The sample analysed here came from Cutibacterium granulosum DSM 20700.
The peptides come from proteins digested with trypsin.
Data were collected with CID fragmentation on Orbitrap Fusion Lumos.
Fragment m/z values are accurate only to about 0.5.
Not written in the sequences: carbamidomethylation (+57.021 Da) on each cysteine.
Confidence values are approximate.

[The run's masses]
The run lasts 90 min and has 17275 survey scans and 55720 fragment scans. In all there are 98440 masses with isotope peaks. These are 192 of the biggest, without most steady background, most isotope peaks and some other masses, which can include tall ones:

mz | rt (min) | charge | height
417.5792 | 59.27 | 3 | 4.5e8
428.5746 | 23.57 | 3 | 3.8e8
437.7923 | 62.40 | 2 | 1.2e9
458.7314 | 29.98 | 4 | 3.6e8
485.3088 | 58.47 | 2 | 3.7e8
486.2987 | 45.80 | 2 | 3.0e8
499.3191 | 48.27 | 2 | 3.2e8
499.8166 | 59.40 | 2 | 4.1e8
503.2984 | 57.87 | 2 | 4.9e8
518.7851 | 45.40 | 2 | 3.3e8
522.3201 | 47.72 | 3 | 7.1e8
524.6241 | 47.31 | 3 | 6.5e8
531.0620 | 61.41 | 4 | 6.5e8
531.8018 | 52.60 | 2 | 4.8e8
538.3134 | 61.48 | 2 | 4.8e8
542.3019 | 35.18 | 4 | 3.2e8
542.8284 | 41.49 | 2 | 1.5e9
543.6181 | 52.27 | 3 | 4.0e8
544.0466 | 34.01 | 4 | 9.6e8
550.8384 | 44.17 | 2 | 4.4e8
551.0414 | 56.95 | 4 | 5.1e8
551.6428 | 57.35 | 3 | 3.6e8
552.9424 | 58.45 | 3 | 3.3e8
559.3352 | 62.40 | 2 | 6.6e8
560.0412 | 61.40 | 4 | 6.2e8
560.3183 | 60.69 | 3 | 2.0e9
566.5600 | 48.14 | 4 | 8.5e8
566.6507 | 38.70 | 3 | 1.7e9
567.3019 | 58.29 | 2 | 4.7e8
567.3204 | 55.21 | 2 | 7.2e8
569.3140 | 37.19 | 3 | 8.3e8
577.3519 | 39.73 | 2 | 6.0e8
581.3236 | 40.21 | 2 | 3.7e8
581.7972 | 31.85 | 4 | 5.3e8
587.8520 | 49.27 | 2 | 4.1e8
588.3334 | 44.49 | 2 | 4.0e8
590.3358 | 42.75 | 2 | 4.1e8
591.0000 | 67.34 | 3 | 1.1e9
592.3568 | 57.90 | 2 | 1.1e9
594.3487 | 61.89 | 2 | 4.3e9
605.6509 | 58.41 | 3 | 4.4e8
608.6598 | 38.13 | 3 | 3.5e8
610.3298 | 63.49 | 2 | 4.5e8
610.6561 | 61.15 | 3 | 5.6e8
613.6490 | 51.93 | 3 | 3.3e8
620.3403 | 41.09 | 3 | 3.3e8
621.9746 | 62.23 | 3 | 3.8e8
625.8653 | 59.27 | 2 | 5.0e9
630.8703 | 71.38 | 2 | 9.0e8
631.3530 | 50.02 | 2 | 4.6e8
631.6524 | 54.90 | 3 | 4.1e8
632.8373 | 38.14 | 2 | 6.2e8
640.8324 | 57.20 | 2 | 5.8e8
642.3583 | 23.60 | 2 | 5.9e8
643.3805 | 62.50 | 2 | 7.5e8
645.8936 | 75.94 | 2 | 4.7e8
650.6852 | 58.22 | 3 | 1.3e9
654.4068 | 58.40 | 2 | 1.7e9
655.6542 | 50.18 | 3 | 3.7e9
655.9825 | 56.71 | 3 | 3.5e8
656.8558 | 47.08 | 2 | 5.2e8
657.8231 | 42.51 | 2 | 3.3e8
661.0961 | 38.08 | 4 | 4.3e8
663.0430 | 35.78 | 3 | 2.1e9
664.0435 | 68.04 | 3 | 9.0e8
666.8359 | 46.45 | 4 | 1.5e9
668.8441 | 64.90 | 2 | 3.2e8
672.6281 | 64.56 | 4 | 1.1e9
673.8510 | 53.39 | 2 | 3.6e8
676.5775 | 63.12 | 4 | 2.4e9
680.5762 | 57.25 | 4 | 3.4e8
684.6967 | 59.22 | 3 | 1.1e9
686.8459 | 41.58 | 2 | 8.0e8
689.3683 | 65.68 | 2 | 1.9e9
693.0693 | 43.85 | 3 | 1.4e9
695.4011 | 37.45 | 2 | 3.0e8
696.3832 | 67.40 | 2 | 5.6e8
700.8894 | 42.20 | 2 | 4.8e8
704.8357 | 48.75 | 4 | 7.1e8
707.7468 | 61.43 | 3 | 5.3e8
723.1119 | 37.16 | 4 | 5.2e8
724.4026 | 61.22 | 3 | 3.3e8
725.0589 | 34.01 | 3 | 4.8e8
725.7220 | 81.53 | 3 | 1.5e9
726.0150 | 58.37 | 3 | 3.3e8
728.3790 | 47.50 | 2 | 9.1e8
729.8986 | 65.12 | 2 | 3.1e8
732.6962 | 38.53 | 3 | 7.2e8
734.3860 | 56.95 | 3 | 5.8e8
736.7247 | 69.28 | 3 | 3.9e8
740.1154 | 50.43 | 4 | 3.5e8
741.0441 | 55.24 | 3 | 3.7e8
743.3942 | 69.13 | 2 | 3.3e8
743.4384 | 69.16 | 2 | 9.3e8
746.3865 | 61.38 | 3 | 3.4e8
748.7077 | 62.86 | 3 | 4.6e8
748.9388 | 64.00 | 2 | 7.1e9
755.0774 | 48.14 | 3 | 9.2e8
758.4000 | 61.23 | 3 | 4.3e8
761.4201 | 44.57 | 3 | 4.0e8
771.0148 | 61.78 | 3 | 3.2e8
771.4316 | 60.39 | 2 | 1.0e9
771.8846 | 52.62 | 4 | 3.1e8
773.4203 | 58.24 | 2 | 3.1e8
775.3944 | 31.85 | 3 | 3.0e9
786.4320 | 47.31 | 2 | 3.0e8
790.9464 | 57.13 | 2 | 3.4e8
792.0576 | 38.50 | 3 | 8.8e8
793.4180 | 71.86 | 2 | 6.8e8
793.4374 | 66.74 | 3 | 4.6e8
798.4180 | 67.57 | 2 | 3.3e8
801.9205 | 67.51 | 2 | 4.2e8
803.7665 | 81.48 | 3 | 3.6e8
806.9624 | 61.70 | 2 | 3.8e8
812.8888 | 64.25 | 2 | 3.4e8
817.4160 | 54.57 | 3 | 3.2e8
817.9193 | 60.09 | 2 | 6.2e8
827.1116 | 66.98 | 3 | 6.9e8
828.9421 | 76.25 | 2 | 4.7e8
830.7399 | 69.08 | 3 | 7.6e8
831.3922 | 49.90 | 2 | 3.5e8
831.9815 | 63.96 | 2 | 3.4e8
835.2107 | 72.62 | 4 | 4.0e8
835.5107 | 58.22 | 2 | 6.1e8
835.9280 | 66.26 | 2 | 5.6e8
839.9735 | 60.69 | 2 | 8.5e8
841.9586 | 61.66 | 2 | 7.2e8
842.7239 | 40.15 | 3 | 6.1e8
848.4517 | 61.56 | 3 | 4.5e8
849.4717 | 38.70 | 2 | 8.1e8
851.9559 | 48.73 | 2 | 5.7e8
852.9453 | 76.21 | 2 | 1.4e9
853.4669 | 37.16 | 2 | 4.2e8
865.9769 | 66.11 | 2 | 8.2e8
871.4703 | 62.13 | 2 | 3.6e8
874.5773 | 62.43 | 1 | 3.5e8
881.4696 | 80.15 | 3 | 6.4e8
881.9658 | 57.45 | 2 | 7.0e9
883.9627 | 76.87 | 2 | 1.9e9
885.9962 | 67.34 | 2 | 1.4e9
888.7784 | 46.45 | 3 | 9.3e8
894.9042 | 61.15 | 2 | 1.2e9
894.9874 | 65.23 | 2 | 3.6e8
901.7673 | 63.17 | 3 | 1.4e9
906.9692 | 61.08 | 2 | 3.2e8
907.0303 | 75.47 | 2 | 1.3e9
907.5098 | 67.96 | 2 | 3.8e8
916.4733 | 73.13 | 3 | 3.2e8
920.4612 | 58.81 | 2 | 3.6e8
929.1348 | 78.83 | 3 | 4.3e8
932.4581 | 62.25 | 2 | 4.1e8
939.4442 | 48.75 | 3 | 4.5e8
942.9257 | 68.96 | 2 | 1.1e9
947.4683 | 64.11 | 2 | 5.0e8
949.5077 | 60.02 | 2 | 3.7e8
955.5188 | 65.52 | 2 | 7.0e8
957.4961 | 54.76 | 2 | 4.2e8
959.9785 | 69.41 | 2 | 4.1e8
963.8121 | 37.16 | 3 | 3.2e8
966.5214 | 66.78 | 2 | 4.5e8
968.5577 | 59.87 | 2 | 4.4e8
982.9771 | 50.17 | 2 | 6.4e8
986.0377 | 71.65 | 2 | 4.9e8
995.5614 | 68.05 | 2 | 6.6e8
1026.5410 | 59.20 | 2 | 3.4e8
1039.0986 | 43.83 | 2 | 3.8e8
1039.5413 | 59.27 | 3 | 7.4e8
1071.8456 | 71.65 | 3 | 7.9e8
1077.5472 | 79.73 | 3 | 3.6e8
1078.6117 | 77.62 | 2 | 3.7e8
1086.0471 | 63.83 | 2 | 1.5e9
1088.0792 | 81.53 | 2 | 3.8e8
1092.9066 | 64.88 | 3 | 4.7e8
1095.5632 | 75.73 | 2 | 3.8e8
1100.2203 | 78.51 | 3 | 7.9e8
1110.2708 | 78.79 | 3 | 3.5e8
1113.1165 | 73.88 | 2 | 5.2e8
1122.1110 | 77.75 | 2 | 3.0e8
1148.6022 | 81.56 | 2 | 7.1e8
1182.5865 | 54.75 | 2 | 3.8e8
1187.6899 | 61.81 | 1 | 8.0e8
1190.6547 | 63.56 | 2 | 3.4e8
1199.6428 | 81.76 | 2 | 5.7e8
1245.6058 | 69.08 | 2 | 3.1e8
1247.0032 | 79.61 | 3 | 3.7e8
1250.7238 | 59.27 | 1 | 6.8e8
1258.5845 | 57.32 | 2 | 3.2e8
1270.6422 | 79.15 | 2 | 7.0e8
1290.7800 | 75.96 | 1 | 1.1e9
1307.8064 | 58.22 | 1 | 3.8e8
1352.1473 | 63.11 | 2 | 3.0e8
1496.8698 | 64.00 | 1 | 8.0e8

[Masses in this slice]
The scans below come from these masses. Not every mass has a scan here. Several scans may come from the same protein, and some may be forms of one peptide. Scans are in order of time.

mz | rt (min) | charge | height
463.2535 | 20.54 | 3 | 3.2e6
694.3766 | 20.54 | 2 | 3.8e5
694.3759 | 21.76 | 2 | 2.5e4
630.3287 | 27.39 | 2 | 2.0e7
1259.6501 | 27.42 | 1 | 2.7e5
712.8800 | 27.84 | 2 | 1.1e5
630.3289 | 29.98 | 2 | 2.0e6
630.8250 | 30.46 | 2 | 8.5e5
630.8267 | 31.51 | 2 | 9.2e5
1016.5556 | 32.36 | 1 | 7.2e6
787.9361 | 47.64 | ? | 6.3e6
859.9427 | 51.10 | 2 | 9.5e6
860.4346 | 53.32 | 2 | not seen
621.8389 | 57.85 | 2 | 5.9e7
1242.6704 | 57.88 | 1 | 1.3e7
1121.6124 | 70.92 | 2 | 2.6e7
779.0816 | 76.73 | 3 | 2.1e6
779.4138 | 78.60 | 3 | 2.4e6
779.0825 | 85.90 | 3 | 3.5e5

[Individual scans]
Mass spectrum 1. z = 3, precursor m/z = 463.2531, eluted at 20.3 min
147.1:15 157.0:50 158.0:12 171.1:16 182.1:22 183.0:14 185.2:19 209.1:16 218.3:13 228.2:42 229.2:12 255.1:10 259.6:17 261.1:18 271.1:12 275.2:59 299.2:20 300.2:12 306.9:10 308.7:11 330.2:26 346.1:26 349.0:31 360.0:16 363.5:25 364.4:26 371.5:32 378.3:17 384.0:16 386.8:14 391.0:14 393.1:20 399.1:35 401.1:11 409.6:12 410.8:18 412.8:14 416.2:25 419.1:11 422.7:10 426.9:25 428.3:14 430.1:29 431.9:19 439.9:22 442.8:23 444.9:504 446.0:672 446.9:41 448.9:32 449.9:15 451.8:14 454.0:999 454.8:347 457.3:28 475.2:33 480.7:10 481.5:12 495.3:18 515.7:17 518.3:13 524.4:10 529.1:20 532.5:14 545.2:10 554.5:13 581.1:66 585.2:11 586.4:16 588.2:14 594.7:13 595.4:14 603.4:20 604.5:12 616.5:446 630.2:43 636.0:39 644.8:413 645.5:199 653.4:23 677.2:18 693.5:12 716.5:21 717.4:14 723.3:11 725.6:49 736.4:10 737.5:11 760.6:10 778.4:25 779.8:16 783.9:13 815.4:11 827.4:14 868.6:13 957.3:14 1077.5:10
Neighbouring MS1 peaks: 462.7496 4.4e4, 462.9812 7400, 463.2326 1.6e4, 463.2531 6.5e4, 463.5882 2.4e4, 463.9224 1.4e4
Best hit: VGAATEVELNEKK 0.98
From: Chaperonin GroEL (groEL, A0A9X5R4R2)
Fragment assignments: b2 157.0; b3 228.2; y2 275.2; b4 299.2; b6 529.1; y10^2+ 581.1; y11^2+ 616.5; y12^2+ 644.8

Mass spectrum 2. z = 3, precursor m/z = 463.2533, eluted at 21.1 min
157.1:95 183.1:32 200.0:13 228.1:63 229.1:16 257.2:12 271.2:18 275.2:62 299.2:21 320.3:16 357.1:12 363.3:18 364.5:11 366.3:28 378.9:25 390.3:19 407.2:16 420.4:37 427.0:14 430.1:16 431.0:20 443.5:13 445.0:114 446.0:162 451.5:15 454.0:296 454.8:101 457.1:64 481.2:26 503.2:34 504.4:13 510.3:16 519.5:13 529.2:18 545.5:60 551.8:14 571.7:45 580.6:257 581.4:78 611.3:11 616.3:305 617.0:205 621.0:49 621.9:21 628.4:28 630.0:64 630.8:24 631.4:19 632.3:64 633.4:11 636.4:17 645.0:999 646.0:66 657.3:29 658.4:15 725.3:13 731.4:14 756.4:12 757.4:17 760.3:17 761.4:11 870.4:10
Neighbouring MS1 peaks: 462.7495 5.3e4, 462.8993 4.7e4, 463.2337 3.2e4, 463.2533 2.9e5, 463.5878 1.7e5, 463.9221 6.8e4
Same precursor as scan 1. The peaks in common include scan 1's b2, b3, b4, y2, y11^2+ and y12^2+.
Best hit: VGAATEVELNEKK 0.99
From: Chaperonin GroEL (groEL, A0A9X5R4R2)
Fragment assignments: b2 157.1; b3 228.1; y2 275.2; b4 299.2; y9^2+ 545.5; y10^2+ 580.6; y11^2+ 616.3; b7 628.4; y12^2+ 645.0

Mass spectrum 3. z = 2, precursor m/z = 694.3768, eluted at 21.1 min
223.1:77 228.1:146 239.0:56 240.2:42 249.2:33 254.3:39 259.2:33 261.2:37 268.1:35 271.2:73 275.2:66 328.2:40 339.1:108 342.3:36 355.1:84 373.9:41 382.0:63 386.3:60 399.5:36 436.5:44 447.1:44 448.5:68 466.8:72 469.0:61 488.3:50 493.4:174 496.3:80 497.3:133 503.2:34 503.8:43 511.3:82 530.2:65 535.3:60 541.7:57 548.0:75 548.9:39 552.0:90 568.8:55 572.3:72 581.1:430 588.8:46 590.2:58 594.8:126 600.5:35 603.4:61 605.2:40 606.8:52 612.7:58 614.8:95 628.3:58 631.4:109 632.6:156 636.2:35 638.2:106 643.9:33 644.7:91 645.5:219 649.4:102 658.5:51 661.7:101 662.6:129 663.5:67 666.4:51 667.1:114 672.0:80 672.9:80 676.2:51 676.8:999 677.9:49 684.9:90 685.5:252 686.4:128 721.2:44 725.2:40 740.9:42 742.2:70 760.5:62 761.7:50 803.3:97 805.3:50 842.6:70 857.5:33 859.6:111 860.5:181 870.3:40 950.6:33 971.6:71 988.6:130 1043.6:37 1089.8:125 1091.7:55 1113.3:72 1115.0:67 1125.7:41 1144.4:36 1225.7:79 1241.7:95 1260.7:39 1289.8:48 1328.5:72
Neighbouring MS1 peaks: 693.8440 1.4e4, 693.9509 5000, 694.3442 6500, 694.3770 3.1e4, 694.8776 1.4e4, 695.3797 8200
The same neutral mass as scan 2, in a different charge state and at about the same time. The peaks in common include that scan's b3, b7 and y10^2+.
Best hit: VGAATEVELNEKK 0.99
From: Chaperonin GroEL (groEL, A0A9X5R4R2)
Fragment assignments: b3 228.1; a4 271.2; y3-H2O 386.3; b6-H2O 511.3; y10^2+ 581.1; b7 628.3; y5 631.4; p-H2O^2+ 685.5; y6 760.5; y7 859.6; y8-NH3 971.6; y8 988.6; y9 1089.8; b12 1241.7

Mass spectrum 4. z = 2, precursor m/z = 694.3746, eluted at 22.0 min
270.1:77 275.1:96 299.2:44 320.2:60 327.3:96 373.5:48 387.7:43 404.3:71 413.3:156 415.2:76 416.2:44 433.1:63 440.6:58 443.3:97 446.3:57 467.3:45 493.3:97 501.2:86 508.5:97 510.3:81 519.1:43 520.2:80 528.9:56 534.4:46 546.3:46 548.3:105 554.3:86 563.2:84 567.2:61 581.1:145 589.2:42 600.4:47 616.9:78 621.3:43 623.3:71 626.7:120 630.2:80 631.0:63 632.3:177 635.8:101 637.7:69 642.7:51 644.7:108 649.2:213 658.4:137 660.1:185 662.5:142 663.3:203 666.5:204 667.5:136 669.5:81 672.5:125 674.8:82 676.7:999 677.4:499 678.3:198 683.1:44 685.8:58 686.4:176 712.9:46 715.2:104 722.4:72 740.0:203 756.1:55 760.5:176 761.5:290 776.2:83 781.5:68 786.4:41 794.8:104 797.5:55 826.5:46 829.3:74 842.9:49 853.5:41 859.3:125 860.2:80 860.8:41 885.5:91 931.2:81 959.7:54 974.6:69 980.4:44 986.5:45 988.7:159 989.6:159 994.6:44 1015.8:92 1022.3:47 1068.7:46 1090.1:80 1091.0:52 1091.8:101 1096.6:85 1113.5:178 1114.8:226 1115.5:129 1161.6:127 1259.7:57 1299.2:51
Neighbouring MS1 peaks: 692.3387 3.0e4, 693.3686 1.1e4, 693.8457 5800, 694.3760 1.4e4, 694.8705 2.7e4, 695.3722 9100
The same neutral mass as scan 1, at another charge, but 2 min later. Recurring here: scan 1's b4, y2 and y10^2+.
Best hit: VGAATEVELNEKK 0.90
From: Chaperonin GroEL (groEL, A0A9X5R4R2)
Fragment assignments: y2 275.1; b4 299.2; y3 404.3; y4-NH3 or a6 501.2; y10^2+ 581.1; a7 600.4; y6 760.5; y7 859.3; y7 isotope 860.2; y8 988.7; b11-NH3 1096.6; b11 1113.5

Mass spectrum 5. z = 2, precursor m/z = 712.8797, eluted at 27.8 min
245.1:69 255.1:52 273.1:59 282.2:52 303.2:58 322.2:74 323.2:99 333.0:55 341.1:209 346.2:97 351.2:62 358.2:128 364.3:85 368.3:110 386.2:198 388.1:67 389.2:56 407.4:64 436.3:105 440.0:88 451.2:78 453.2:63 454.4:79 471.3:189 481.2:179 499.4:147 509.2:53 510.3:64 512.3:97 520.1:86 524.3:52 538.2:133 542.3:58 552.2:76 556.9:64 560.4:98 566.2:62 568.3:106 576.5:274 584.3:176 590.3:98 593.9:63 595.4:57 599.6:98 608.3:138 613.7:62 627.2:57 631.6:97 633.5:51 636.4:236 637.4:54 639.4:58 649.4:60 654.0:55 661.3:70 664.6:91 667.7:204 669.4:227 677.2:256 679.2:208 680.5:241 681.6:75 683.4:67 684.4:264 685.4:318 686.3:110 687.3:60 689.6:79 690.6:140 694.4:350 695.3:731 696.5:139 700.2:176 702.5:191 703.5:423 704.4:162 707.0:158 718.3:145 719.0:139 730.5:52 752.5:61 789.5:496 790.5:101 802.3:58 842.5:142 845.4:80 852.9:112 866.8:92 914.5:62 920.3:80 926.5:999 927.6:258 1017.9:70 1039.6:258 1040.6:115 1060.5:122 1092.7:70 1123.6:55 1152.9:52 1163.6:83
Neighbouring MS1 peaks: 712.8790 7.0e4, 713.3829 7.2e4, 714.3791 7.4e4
Best hit: GGSALIHASANLADK 0.99
From: Chaperonin GroEL (groEL, A0A9X5R4R2)
Fragment assignments: b4-H2O 255.1; b4 273.1; a5 358.2; b5-H2O 368.3; b5 386.2; a6 471.3; b6-H2O 481.2; b6 499.4; y5-H2O 542.3; y5 560.4; a7 608.3; b7 636.4; b7 isotope 637.4; y14^2+ 684.4; p-H2O^2+ 703.5; y7 718.3; y8 789.5; y8 isotope 790.5; y9 926.5; y9 isotope 927.6; y10 1039.6; y10 isotope 1040.6; b12 1092.7; b13 1163.6

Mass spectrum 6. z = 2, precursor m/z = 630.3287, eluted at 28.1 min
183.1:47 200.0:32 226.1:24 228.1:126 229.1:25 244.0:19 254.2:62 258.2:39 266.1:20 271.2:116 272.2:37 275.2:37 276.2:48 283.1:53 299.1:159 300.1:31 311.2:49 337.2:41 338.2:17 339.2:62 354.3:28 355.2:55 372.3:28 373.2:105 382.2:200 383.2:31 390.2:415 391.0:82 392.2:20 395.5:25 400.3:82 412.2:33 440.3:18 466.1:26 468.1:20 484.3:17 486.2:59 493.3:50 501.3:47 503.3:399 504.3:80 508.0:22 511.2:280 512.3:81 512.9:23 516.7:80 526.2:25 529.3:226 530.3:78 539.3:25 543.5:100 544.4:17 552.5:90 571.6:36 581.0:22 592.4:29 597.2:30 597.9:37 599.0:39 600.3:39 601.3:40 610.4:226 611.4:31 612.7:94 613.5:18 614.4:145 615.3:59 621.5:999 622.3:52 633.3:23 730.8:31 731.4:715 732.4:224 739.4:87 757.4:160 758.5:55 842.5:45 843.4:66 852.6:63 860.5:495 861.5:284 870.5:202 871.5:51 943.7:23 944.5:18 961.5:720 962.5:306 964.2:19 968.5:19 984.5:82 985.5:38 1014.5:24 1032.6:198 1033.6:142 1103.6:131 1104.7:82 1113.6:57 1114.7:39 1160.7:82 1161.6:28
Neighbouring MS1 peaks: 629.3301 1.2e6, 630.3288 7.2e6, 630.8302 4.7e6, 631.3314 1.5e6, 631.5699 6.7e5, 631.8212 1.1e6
Compared with scan 4, this peptide measures about 128.09 Da lighter. Shared peaks include scan 4's b4 and b11. Moved by the same mass: scan 4's y3 to 276.2 (y2 here), y7 to 731.4 (y6 here), y8 to 860.5 (y7 here).
Best hit: VGAATEVELNEK 0.99
From: Chaperonin GroEL (groEL, A0A9X5R4R2)
Fragment assignments: b3 228.1; y2-H2O 258.2; a4 271.2; y2 276.2; b4 299.1; y3-NH3 373.2; b5-H2O 382.2; b5-H2O isotope 383.2; y3 390.2; y3 isotope 391.0; b5 400.3; a6 501.3; y4 503.3; y4 isotope 504.3; b6-H2O 511.2; b6-H2O isotope 512.3; b6 529.3; b6 isotope 530.3; y10-H2O^2+ 543.5; y10^2+ 552.5; b7-H2O 610.4; b7-H2O isotope 611.4; y5-H2O 614.4; p-H2O^2+ 621.5; y6 731.4; y6 isotope 732.4; b8-H2O 739.4; b8 757.4; b8 isotope 758.5; y7-NH3 843.4; y7 860.5; y7 isotope 861.5; b9 870.5; b9 isotope 871.5; y8 961.5; y8 isotope 962.5; b10 984.5; b10 isotope 985.5; y9-H2O 1014.5; y9 1032.6; y9 isotope 1033.6; y10 1103.6; y10 isotope 1104.7; b11 1113.6; b11 isotope 1114.7; y11 1160.7; y11 isotope 1161.6

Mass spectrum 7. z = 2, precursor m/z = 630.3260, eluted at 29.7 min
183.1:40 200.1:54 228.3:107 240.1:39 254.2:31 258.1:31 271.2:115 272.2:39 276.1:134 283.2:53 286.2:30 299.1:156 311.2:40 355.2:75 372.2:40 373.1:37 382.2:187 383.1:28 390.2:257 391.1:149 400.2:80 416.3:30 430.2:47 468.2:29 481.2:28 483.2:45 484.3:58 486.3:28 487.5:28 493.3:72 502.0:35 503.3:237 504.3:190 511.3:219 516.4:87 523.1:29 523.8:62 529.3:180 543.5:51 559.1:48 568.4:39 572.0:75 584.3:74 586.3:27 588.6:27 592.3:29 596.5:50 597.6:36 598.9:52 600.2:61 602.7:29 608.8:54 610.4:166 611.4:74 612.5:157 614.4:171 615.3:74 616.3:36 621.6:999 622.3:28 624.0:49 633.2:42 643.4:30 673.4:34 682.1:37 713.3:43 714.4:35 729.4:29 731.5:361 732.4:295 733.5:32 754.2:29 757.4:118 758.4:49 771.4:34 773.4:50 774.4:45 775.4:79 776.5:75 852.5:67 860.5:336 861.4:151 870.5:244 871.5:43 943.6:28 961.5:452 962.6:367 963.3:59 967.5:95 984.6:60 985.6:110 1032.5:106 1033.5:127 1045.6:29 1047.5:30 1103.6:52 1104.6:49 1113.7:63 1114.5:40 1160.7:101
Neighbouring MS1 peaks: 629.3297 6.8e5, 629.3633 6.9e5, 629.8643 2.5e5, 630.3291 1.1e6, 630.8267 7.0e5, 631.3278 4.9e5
Same precursor as scan 6, but 2 min later. The peaks in common include that scan's y3, y4, y6, y7, y8, y9, y10 and y11.
Best hit: VGAATEVELNEK 0.99
From: Chaperonin GroEL (groEL, A0A9X5R4R2)
Fragment assignments: a3 200.1; b3 228.3; a4 271.2; y2 276.1; b4 299.1; b5-H2O 382.2; b5-H2O isotope 383.1; y3 390.2; b5 400.2; y4-NH3 486.3; y4 503.3; b6-H2O 511.3; b6 529.3; b7-H2O 610.4; b7-H2O isotope 611.4; y5-H2O 614.4; p-H2O^2+ 621.6; y6-H2O 713.3; y6 731.5; b8 757.4; b8 isotope 758.4; b9-H2O 852.5; y7 860.5; y7 isotope 861.4; b9 870.5; b9 isotope 871.5; y8 961.5; b10-NH3 967.5; b10 984.6; y9 1032.5; y10 1103.6; y11 1160.7

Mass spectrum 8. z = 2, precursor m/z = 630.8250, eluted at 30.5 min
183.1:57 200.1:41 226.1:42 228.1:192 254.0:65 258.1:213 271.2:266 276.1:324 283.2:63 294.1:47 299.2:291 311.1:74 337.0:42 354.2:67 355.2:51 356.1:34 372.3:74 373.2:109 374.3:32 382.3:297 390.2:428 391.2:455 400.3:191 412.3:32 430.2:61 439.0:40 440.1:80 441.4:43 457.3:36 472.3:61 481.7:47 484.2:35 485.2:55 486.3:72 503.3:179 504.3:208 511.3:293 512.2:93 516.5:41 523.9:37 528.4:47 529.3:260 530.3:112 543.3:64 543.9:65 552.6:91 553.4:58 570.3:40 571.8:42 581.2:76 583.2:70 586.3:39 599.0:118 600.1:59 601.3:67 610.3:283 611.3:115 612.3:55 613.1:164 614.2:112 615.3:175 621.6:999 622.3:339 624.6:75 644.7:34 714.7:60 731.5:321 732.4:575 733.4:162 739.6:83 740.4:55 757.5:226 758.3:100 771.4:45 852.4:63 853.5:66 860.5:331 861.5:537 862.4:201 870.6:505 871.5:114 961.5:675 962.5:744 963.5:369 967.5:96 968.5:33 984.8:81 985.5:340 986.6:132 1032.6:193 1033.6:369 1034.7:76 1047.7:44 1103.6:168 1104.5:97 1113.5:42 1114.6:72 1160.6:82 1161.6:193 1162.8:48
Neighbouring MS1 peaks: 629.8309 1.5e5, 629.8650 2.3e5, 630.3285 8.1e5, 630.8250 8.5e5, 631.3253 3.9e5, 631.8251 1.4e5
Relative to scan 6, the neutral mass is about 0.99 Da heavier. Shared peaks include that scan's b3, b4, b5, b6, b8, b9 and y2.
Best hit: VGAATEVELN[Deamidated]EK 0.85
From: Chaperonin GroEL (groEL, A0A9X5R4R2)
Fragment assignments: b3 228.1; y2-H2O 258.1; a4 271.2; y2 276.1; b4 299.2; a5 372.3; y3-H2O 373.2; b5-H2O 382.3; y3 391.2; b5 400.3; y4-H2O 486.3; y4 504.3; b6-H2O 511.3; b6-H2O isotope 512.2; b6 529.3; b6 isotope 530.3; b7-H2O 610.3; b7-H2O isotope 611.3; y5-H2O 615.3; p-H2O^2+ 621.6; y6 732.4; y6 isotope 733.4; b8 757.5; b8 isotope 758.3; y7 861.5; y7 isotope 862.4; b9 870.6; b9 isotope 871.5; y8 962.5; y8 isotope 963.5; b10-H2O 967.5; b10 985.5; b10 isotope 986.6; y9 1033.6; y9 isotope 1034.7; b11 1114.6; y11 1161.6; y11 isotope 1162.8

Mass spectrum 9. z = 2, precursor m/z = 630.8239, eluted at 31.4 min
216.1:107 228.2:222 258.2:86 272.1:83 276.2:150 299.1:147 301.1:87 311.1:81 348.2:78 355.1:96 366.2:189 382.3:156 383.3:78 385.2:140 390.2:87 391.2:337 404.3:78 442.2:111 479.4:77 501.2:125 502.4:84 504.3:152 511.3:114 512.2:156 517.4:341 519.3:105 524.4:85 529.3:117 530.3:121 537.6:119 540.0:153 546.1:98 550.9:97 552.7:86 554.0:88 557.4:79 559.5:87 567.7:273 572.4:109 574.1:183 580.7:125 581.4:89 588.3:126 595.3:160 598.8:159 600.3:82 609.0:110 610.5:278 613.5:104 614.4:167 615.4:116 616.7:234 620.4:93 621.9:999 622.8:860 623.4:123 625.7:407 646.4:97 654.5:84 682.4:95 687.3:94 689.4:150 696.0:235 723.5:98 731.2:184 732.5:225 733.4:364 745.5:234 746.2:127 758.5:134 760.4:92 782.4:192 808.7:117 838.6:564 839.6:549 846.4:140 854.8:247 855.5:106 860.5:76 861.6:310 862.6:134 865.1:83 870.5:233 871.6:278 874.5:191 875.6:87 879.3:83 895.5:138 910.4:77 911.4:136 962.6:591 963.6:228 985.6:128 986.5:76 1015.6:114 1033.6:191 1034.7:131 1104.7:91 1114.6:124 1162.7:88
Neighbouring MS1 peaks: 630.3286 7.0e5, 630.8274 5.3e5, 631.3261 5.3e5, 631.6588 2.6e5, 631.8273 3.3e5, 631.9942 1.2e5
Same precursor as scan 8. The peaks in common include that scan's b11, y2, y3, y4, y6, y7, y8 and y9.
Best hit: VGAATEVELN[Deamidated]EK 0.98
From: Chaperonin GroEL (groEL, A0A9X5R4R2)
Fragment assignments: b3 228.2; y2-H2O 258.2; y2 276.2; b4 299.1; b5-H2O 382.3; y3 391.2; y4 504.3; y9^2+ 517.4; b6 529.3; y11^2+ 581.4; p-H2O^2+ 621.9; y6 732.5; y7 861.6; y7 isotope 862.6; b9 870.5; y8 962.6; y8 isotope 963.6; b10 985.6; b10 isotope 986.5; y9-H2O 1015.6; y9 1033.6; y9 isotope 1034.7; y10 1104.7; b11 1114.6

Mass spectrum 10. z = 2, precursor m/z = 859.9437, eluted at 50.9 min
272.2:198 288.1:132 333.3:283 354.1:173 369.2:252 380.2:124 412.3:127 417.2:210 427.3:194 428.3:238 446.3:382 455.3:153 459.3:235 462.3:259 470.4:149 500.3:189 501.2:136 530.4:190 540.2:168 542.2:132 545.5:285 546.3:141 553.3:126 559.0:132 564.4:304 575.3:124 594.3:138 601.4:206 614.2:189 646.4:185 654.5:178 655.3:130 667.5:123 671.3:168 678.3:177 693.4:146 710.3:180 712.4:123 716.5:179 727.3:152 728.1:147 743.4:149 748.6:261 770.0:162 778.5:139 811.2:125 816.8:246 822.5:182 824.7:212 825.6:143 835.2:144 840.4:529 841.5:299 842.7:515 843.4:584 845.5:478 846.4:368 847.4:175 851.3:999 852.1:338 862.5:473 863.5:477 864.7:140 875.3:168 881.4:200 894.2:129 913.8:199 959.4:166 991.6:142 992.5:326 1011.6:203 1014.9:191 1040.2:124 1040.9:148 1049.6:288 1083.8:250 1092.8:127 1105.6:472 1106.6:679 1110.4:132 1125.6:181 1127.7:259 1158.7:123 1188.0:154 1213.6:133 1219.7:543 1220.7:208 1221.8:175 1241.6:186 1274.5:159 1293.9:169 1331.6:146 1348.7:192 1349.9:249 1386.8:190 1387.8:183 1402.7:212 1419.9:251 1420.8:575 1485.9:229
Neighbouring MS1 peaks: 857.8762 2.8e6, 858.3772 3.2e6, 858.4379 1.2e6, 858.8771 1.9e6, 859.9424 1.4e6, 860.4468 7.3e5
Best hit: WIAENGGEPGYVIVSK 0.99
From: Chaperonin GroEL (groEL, A0A9X5R4R2)
Fragment assignments: a2 272.2; y3 333.3; y4 446.3; b4 500.3; y5 545.5; b5 614.2; b6-NH3 654.5; b6 671.3; b7-H2O or y14^2+ 710.3; b8-NH3 840.4; b8-NH3 isotope 841.5; p-H2O^2+ 851.3; y8 862.5; y9 991.6; b10 1011.6; y11 1105.6; y12 1219.7; y12 isotope 1220.7; y13 1348.7; b13 1386.8; b13 isotope 1387.8; y14-NH3 1402.7; y14 1419.9; b14 1485.9

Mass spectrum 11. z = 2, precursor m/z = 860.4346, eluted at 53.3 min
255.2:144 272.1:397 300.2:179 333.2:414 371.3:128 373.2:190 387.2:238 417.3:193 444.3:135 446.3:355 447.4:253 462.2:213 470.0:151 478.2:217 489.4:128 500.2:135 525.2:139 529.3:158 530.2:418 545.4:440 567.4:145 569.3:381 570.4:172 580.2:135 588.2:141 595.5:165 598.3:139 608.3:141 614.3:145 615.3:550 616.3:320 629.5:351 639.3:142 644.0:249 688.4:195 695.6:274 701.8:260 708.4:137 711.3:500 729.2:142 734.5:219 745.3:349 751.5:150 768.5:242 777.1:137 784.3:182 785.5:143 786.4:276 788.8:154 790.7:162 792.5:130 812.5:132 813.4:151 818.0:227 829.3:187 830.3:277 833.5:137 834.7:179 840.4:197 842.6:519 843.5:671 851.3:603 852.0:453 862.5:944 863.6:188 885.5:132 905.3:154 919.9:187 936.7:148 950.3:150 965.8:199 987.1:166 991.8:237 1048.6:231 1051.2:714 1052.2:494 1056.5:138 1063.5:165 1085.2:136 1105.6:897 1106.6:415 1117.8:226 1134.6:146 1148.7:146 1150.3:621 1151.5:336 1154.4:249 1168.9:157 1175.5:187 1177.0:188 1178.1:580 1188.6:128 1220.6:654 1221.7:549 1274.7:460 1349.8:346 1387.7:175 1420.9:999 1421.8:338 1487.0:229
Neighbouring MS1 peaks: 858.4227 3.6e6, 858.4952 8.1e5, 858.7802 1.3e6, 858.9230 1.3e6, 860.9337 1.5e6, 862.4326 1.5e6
Relative to scan 10, the neutral mass is about 0.98 Da heavier. Recurring here: that scan's b4, y3, y4, y5, y8 and y11.
Best hit: WIAEN[Deamidated]GGEPGYVIVSK 0.99
From: Chaperonin GroEL (groEL, A0A9X5R4R2)
Fragment assignments: a2 272.1; b2 300.2; y3 333.2; b3 371.3; y4 446.3; b4 500.2; y5 545.4; b5-NH3 598.3; b5 615.3; y6 708.4; b7-H2O 711.3; b7 729.2; b8-H2O 840.4; p-H2O^2+ 851.3; y8 862.5; y8 isotope 863.6; y10 1048.6; y11 1105.6; y11 isotope 1106.6; b11 1175.5; y12 1220.6; y12 isotope 1221.7; b12 1274.7; y13 1349.8; b13 1387.7; y14 1420.9; y14 isotope 1421.8

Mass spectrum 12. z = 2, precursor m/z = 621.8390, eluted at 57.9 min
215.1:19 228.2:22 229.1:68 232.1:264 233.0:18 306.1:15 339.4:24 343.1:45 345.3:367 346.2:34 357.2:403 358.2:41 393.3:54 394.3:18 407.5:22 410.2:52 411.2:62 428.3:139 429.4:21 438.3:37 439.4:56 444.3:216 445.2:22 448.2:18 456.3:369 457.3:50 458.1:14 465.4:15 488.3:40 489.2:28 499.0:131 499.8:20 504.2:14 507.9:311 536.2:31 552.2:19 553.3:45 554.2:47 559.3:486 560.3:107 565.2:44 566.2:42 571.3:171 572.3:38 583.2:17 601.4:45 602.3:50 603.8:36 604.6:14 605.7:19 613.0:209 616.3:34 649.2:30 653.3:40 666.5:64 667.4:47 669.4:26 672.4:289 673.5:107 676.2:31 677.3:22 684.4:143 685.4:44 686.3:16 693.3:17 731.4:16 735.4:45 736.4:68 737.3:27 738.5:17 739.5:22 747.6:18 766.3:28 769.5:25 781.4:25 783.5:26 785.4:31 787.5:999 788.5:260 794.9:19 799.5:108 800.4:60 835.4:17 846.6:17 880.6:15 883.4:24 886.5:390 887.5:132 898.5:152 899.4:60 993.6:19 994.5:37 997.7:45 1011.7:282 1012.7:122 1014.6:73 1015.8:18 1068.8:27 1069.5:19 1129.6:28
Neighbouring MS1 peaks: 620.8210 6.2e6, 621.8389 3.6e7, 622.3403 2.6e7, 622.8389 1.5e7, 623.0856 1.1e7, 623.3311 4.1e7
Best hit: LDQVDLDVLGR 0.99
From: Chaperonin GroEL (groEL, A0A9X5R4R2)
Fragment assignments: b2 229.1; y2 232.1; y3 345.3; b3 357.2; b3 isotope 358.2; a4 428.3; b4-H2O 438.3; b4-NH3 439.4; y4 444.3; y4 isotope 445.2; b4 456.3; b4 isotope 457.3; y9-H2O^2+ 499.0; y9^2+ 507.9; b5-H2O 553.3; b5-NH3 554.2; y5 559.3; y5 isotope 560.3; b5 571.3; b5 isotope 572.3; p-H2O^2+ 613.0; y6 672.4; y6 isotope 673.5; b6 684.4; b6 isotope 685.4; y7-H2O 769.5; b7-H2O 781.4; y7 787.5; y7 isotope 788.5; b7 799.5; b7 isotope 800.4; y8 886.5; y8 isotope 887.5; b8 898.5; b8 isotope 899.4; b9-NH3 994.5; b9 1011.7; b9 isotope 1012.7; y9 1014.6; y9 isotope 1015.8; y10 1129.6

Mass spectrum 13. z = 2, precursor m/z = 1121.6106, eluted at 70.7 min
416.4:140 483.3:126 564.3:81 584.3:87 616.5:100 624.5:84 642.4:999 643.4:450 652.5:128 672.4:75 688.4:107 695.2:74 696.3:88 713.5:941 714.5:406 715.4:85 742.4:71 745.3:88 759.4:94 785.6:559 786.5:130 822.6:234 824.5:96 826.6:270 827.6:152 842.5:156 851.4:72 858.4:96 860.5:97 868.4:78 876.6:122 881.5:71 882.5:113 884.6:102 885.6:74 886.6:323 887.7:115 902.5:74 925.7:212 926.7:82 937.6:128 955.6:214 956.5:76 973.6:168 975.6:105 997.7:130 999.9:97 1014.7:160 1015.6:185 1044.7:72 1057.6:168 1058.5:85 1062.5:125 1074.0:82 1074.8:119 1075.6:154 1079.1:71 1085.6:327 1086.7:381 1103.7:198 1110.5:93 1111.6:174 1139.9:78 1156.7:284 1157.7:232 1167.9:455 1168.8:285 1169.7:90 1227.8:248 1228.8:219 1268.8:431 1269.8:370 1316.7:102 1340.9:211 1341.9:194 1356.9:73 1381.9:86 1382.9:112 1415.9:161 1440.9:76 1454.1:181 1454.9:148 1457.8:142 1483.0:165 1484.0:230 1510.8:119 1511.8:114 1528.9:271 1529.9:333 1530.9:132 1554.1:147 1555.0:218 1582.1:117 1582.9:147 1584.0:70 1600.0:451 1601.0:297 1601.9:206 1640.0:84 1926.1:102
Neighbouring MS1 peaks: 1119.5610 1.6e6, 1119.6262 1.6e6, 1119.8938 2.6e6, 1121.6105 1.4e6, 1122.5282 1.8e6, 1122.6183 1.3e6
Best hit: AM[Oxidation]LQDIATLTGGQVIAPEVGLK via the M+1 peak 0.90
From: Chaperonin GroEL (groEL, A0A9X5R4R2)
Fragment assignments: y4 416.4; y6-H2O 624.5; y6 642.4; y6 isotope 643.4; b6 688.4; y7 713.5; y7 isotope 714.5; b7-NH3 742.4; b7 759.4; y8 826.6; y8 isotope 827.6; b8-H2O 842.5; b8 860.5; y9 925.7; y9 isotope 926.7; b9-H2O 955.6; b9 973.6; b10-NH3 1057.6; b10-NH3 isotope 1058.5; y21^2+ 1085.6; y12 1167.9; y12 isotope 1168.8; y13 1268.8; y13 isotope 1269.8; b13 1316.7; y14 1381.9; b14 1415.9; y15 1483.0; b15-H2O 1510.8; b15 1528.9; y16 1554.1; b16-NH3 1582.9; b16-NH3 isotope 1584.0; b16 1600.0; b16 isotope 1601.0

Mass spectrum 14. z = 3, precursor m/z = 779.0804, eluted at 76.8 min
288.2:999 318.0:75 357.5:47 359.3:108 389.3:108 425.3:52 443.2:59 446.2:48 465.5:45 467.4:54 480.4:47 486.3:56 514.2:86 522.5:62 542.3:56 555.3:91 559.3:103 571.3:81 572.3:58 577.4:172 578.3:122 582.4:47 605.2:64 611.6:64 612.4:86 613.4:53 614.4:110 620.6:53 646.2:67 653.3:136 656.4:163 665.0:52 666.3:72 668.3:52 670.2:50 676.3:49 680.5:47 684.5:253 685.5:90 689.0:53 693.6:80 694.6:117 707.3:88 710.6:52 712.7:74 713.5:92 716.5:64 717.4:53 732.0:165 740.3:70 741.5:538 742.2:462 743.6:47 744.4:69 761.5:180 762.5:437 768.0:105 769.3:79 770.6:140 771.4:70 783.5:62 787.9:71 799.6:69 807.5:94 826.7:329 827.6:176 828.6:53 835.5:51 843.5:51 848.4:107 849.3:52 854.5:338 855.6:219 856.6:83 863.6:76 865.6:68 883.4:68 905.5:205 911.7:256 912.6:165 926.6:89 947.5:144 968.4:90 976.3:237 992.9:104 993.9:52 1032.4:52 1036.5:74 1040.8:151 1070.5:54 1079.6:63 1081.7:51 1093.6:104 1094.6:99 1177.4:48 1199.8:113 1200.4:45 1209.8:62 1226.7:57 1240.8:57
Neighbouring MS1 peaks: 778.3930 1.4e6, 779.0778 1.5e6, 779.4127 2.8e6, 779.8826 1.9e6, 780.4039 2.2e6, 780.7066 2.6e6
Best hit: AAIEEGIVAGGGSALIHASANLADK 0.99
From: Chaperonin GroEL (groEL, A0A9X5R4R2)
Fragment assignments: b5 514.2; b6 571.3; y12^2+ 612.4; y6-NH3 614.4; b7 or y14^2+ 684.5; y23^3+ 732.0; y16^2+ 741.5; b8 783.5; y18^2+ 826.7; b9 854.5; b9 isotope 855.6; y20^2+ or b10 911.7; y9 926.6; b11 968.4; y21^2+ 976.3; y22^2+ 1040.8

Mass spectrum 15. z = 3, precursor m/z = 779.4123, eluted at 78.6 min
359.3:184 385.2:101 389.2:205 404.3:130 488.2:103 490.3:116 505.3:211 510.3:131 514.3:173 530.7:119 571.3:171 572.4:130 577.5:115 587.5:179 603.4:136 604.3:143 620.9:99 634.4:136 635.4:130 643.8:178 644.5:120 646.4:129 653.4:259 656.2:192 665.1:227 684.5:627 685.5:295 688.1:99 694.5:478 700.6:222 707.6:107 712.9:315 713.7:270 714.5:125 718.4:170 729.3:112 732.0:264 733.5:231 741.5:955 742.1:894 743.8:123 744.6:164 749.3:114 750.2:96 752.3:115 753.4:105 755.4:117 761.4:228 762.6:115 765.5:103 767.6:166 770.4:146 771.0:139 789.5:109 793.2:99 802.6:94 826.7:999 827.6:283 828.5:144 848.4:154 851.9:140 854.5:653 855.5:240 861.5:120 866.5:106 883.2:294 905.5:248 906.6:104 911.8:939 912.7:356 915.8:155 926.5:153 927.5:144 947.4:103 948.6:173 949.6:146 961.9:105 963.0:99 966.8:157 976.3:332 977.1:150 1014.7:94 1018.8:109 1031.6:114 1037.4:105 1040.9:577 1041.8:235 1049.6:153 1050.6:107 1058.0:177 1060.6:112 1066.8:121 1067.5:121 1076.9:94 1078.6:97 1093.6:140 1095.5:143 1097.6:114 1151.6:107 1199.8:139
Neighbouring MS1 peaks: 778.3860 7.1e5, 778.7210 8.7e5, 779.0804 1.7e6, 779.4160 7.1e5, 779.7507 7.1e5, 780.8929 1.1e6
Best hit: AAIEEGIVAGGGSALIHASANLADK via the M+1 peak 0.30
From: Chaperonin GroEL (groEL, A0A9X5R4R2), if the peptide is right
Fragment assignments: b4 385.2; b5 514.3; b6 571.3; y13^2+ 656.2; b7 or y14^2+ 684.5; y15^2+ 712.9; y7 718.4; y16^2+ 741.5; y8 789.5; y18^2+ 826.7; b9 854.5; b9 isotope 855.5; y19^2+ 883.2; y20^2+ 911.8; y9 926.5; y21^2+ 976.3; y22^2+ 1040.9

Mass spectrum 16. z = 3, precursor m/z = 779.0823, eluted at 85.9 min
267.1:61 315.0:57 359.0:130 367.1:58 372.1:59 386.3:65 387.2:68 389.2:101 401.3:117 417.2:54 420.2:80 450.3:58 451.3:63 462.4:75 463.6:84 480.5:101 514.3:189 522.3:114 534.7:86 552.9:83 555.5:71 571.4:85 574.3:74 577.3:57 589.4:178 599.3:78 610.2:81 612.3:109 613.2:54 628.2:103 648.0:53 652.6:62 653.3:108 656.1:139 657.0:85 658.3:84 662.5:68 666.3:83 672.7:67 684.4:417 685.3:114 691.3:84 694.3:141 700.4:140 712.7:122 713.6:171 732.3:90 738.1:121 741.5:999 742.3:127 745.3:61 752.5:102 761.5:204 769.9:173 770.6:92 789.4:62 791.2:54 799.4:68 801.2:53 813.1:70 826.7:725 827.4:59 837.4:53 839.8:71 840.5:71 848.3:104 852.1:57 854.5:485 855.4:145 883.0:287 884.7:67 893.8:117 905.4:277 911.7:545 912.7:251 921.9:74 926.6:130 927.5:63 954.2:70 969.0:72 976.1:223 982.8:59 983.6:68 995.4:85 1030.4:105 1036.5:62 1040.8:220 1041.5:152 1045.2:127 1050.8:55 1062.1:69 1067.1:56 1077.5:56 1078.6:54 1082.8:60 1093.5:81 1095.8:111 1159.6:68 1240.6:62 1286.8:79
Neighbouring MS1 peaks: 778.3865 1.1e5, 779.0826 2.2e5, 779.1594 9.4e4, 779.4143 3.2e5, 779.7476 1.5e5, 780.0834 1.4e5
The same precursor as scan 14, but 9 min later. Recurring here: scan 14's b6, b9, y9, y12^2+, y16^2+, y18^2+, y21^2+ and y22^2+.
Best hit: AAIEEGIVAGGGSALIHASANLADK 0.99
From: Chaperonin GroEL (groEL, A0A9X5R4R2)
Fragment assignments: b5 514.3; b6 571.4; y19^3+ 589.4; y12^2+ 612.3; y13^2+ 656.1; b7 or y14^2+ 684.4; y22^3+ 694.3; y7-H2O 700.4; y16^2+ 741.5; y8 789.4; y18^2+ 826.7; b9 854.5; b9 isotope 855.4; y19^2+ 883.0; y20^2+ 911.7; y9 926.6; y9 isotope 927.5; y21^2+ 976.1; y22^2+ 1040.8

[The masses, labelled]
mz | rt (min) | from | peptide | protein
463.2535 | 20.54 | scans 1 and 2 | VGAATEVELNEKK | groEL
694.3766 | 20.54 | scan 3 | VGAATEVELNEKK | groEL
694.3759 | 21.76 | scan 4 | VGAATEVELNEKK | groEL
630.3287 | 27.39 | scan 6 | VGAATEVELNEK | groEL
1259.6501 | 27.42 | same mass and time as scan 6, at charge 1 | VGAATEVELNEK | groEL
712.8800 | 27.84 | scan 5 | GGSALIHASANLADK | groEL
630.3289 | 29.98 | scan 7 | VGAATEVELNEK | groEL
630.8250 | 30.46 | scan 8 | VGAATEVELN[Deamidated]EK | groEL
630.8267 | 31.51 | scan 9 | VGAATEVELN[Deamidated]EK | groEL
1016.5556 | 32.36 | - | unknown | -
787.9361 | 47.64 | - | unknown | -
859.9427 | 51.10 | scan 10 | WIAENGGEPGYVIVSK | groEL
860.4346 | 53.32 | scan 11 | WIAEN[Deamidated]GGEPGYVIVSK | groEL
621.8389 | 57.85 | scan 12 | LDQVDLDVLGR | groEL
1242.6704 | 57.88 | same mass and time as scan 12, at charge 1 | LDQVDLDVLGR | groEL
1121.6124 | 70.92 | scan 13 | AM[Oxidation]LQDIATLTGGQVIAPEVGLK via the M+1 peak | groEL
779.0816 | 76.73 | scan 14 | AAIEEGIVAGGGSALIHASANLADK | groEL
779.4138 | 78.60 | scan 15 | AAIEEGIVAGGGSALIHASANLADK via the M+1 peak (only a guess) | groEL, if the peptide is right
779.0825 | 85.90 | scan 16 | AAIEEGIVAGGGSALIHASANLADK | groEL

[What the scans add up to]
- Scans 1, 2, 3, 4, 5, 6, 7, 8, 9, 10, 11, 12, 13, 14 and 16: 7 peptides of Chaperonin GroEL (groEL, A0A9X5R4R2). These scans cover residues 286-318, 380-392, 404-428 and 452-467 of its 531 residues. Scan 15 may belong here too.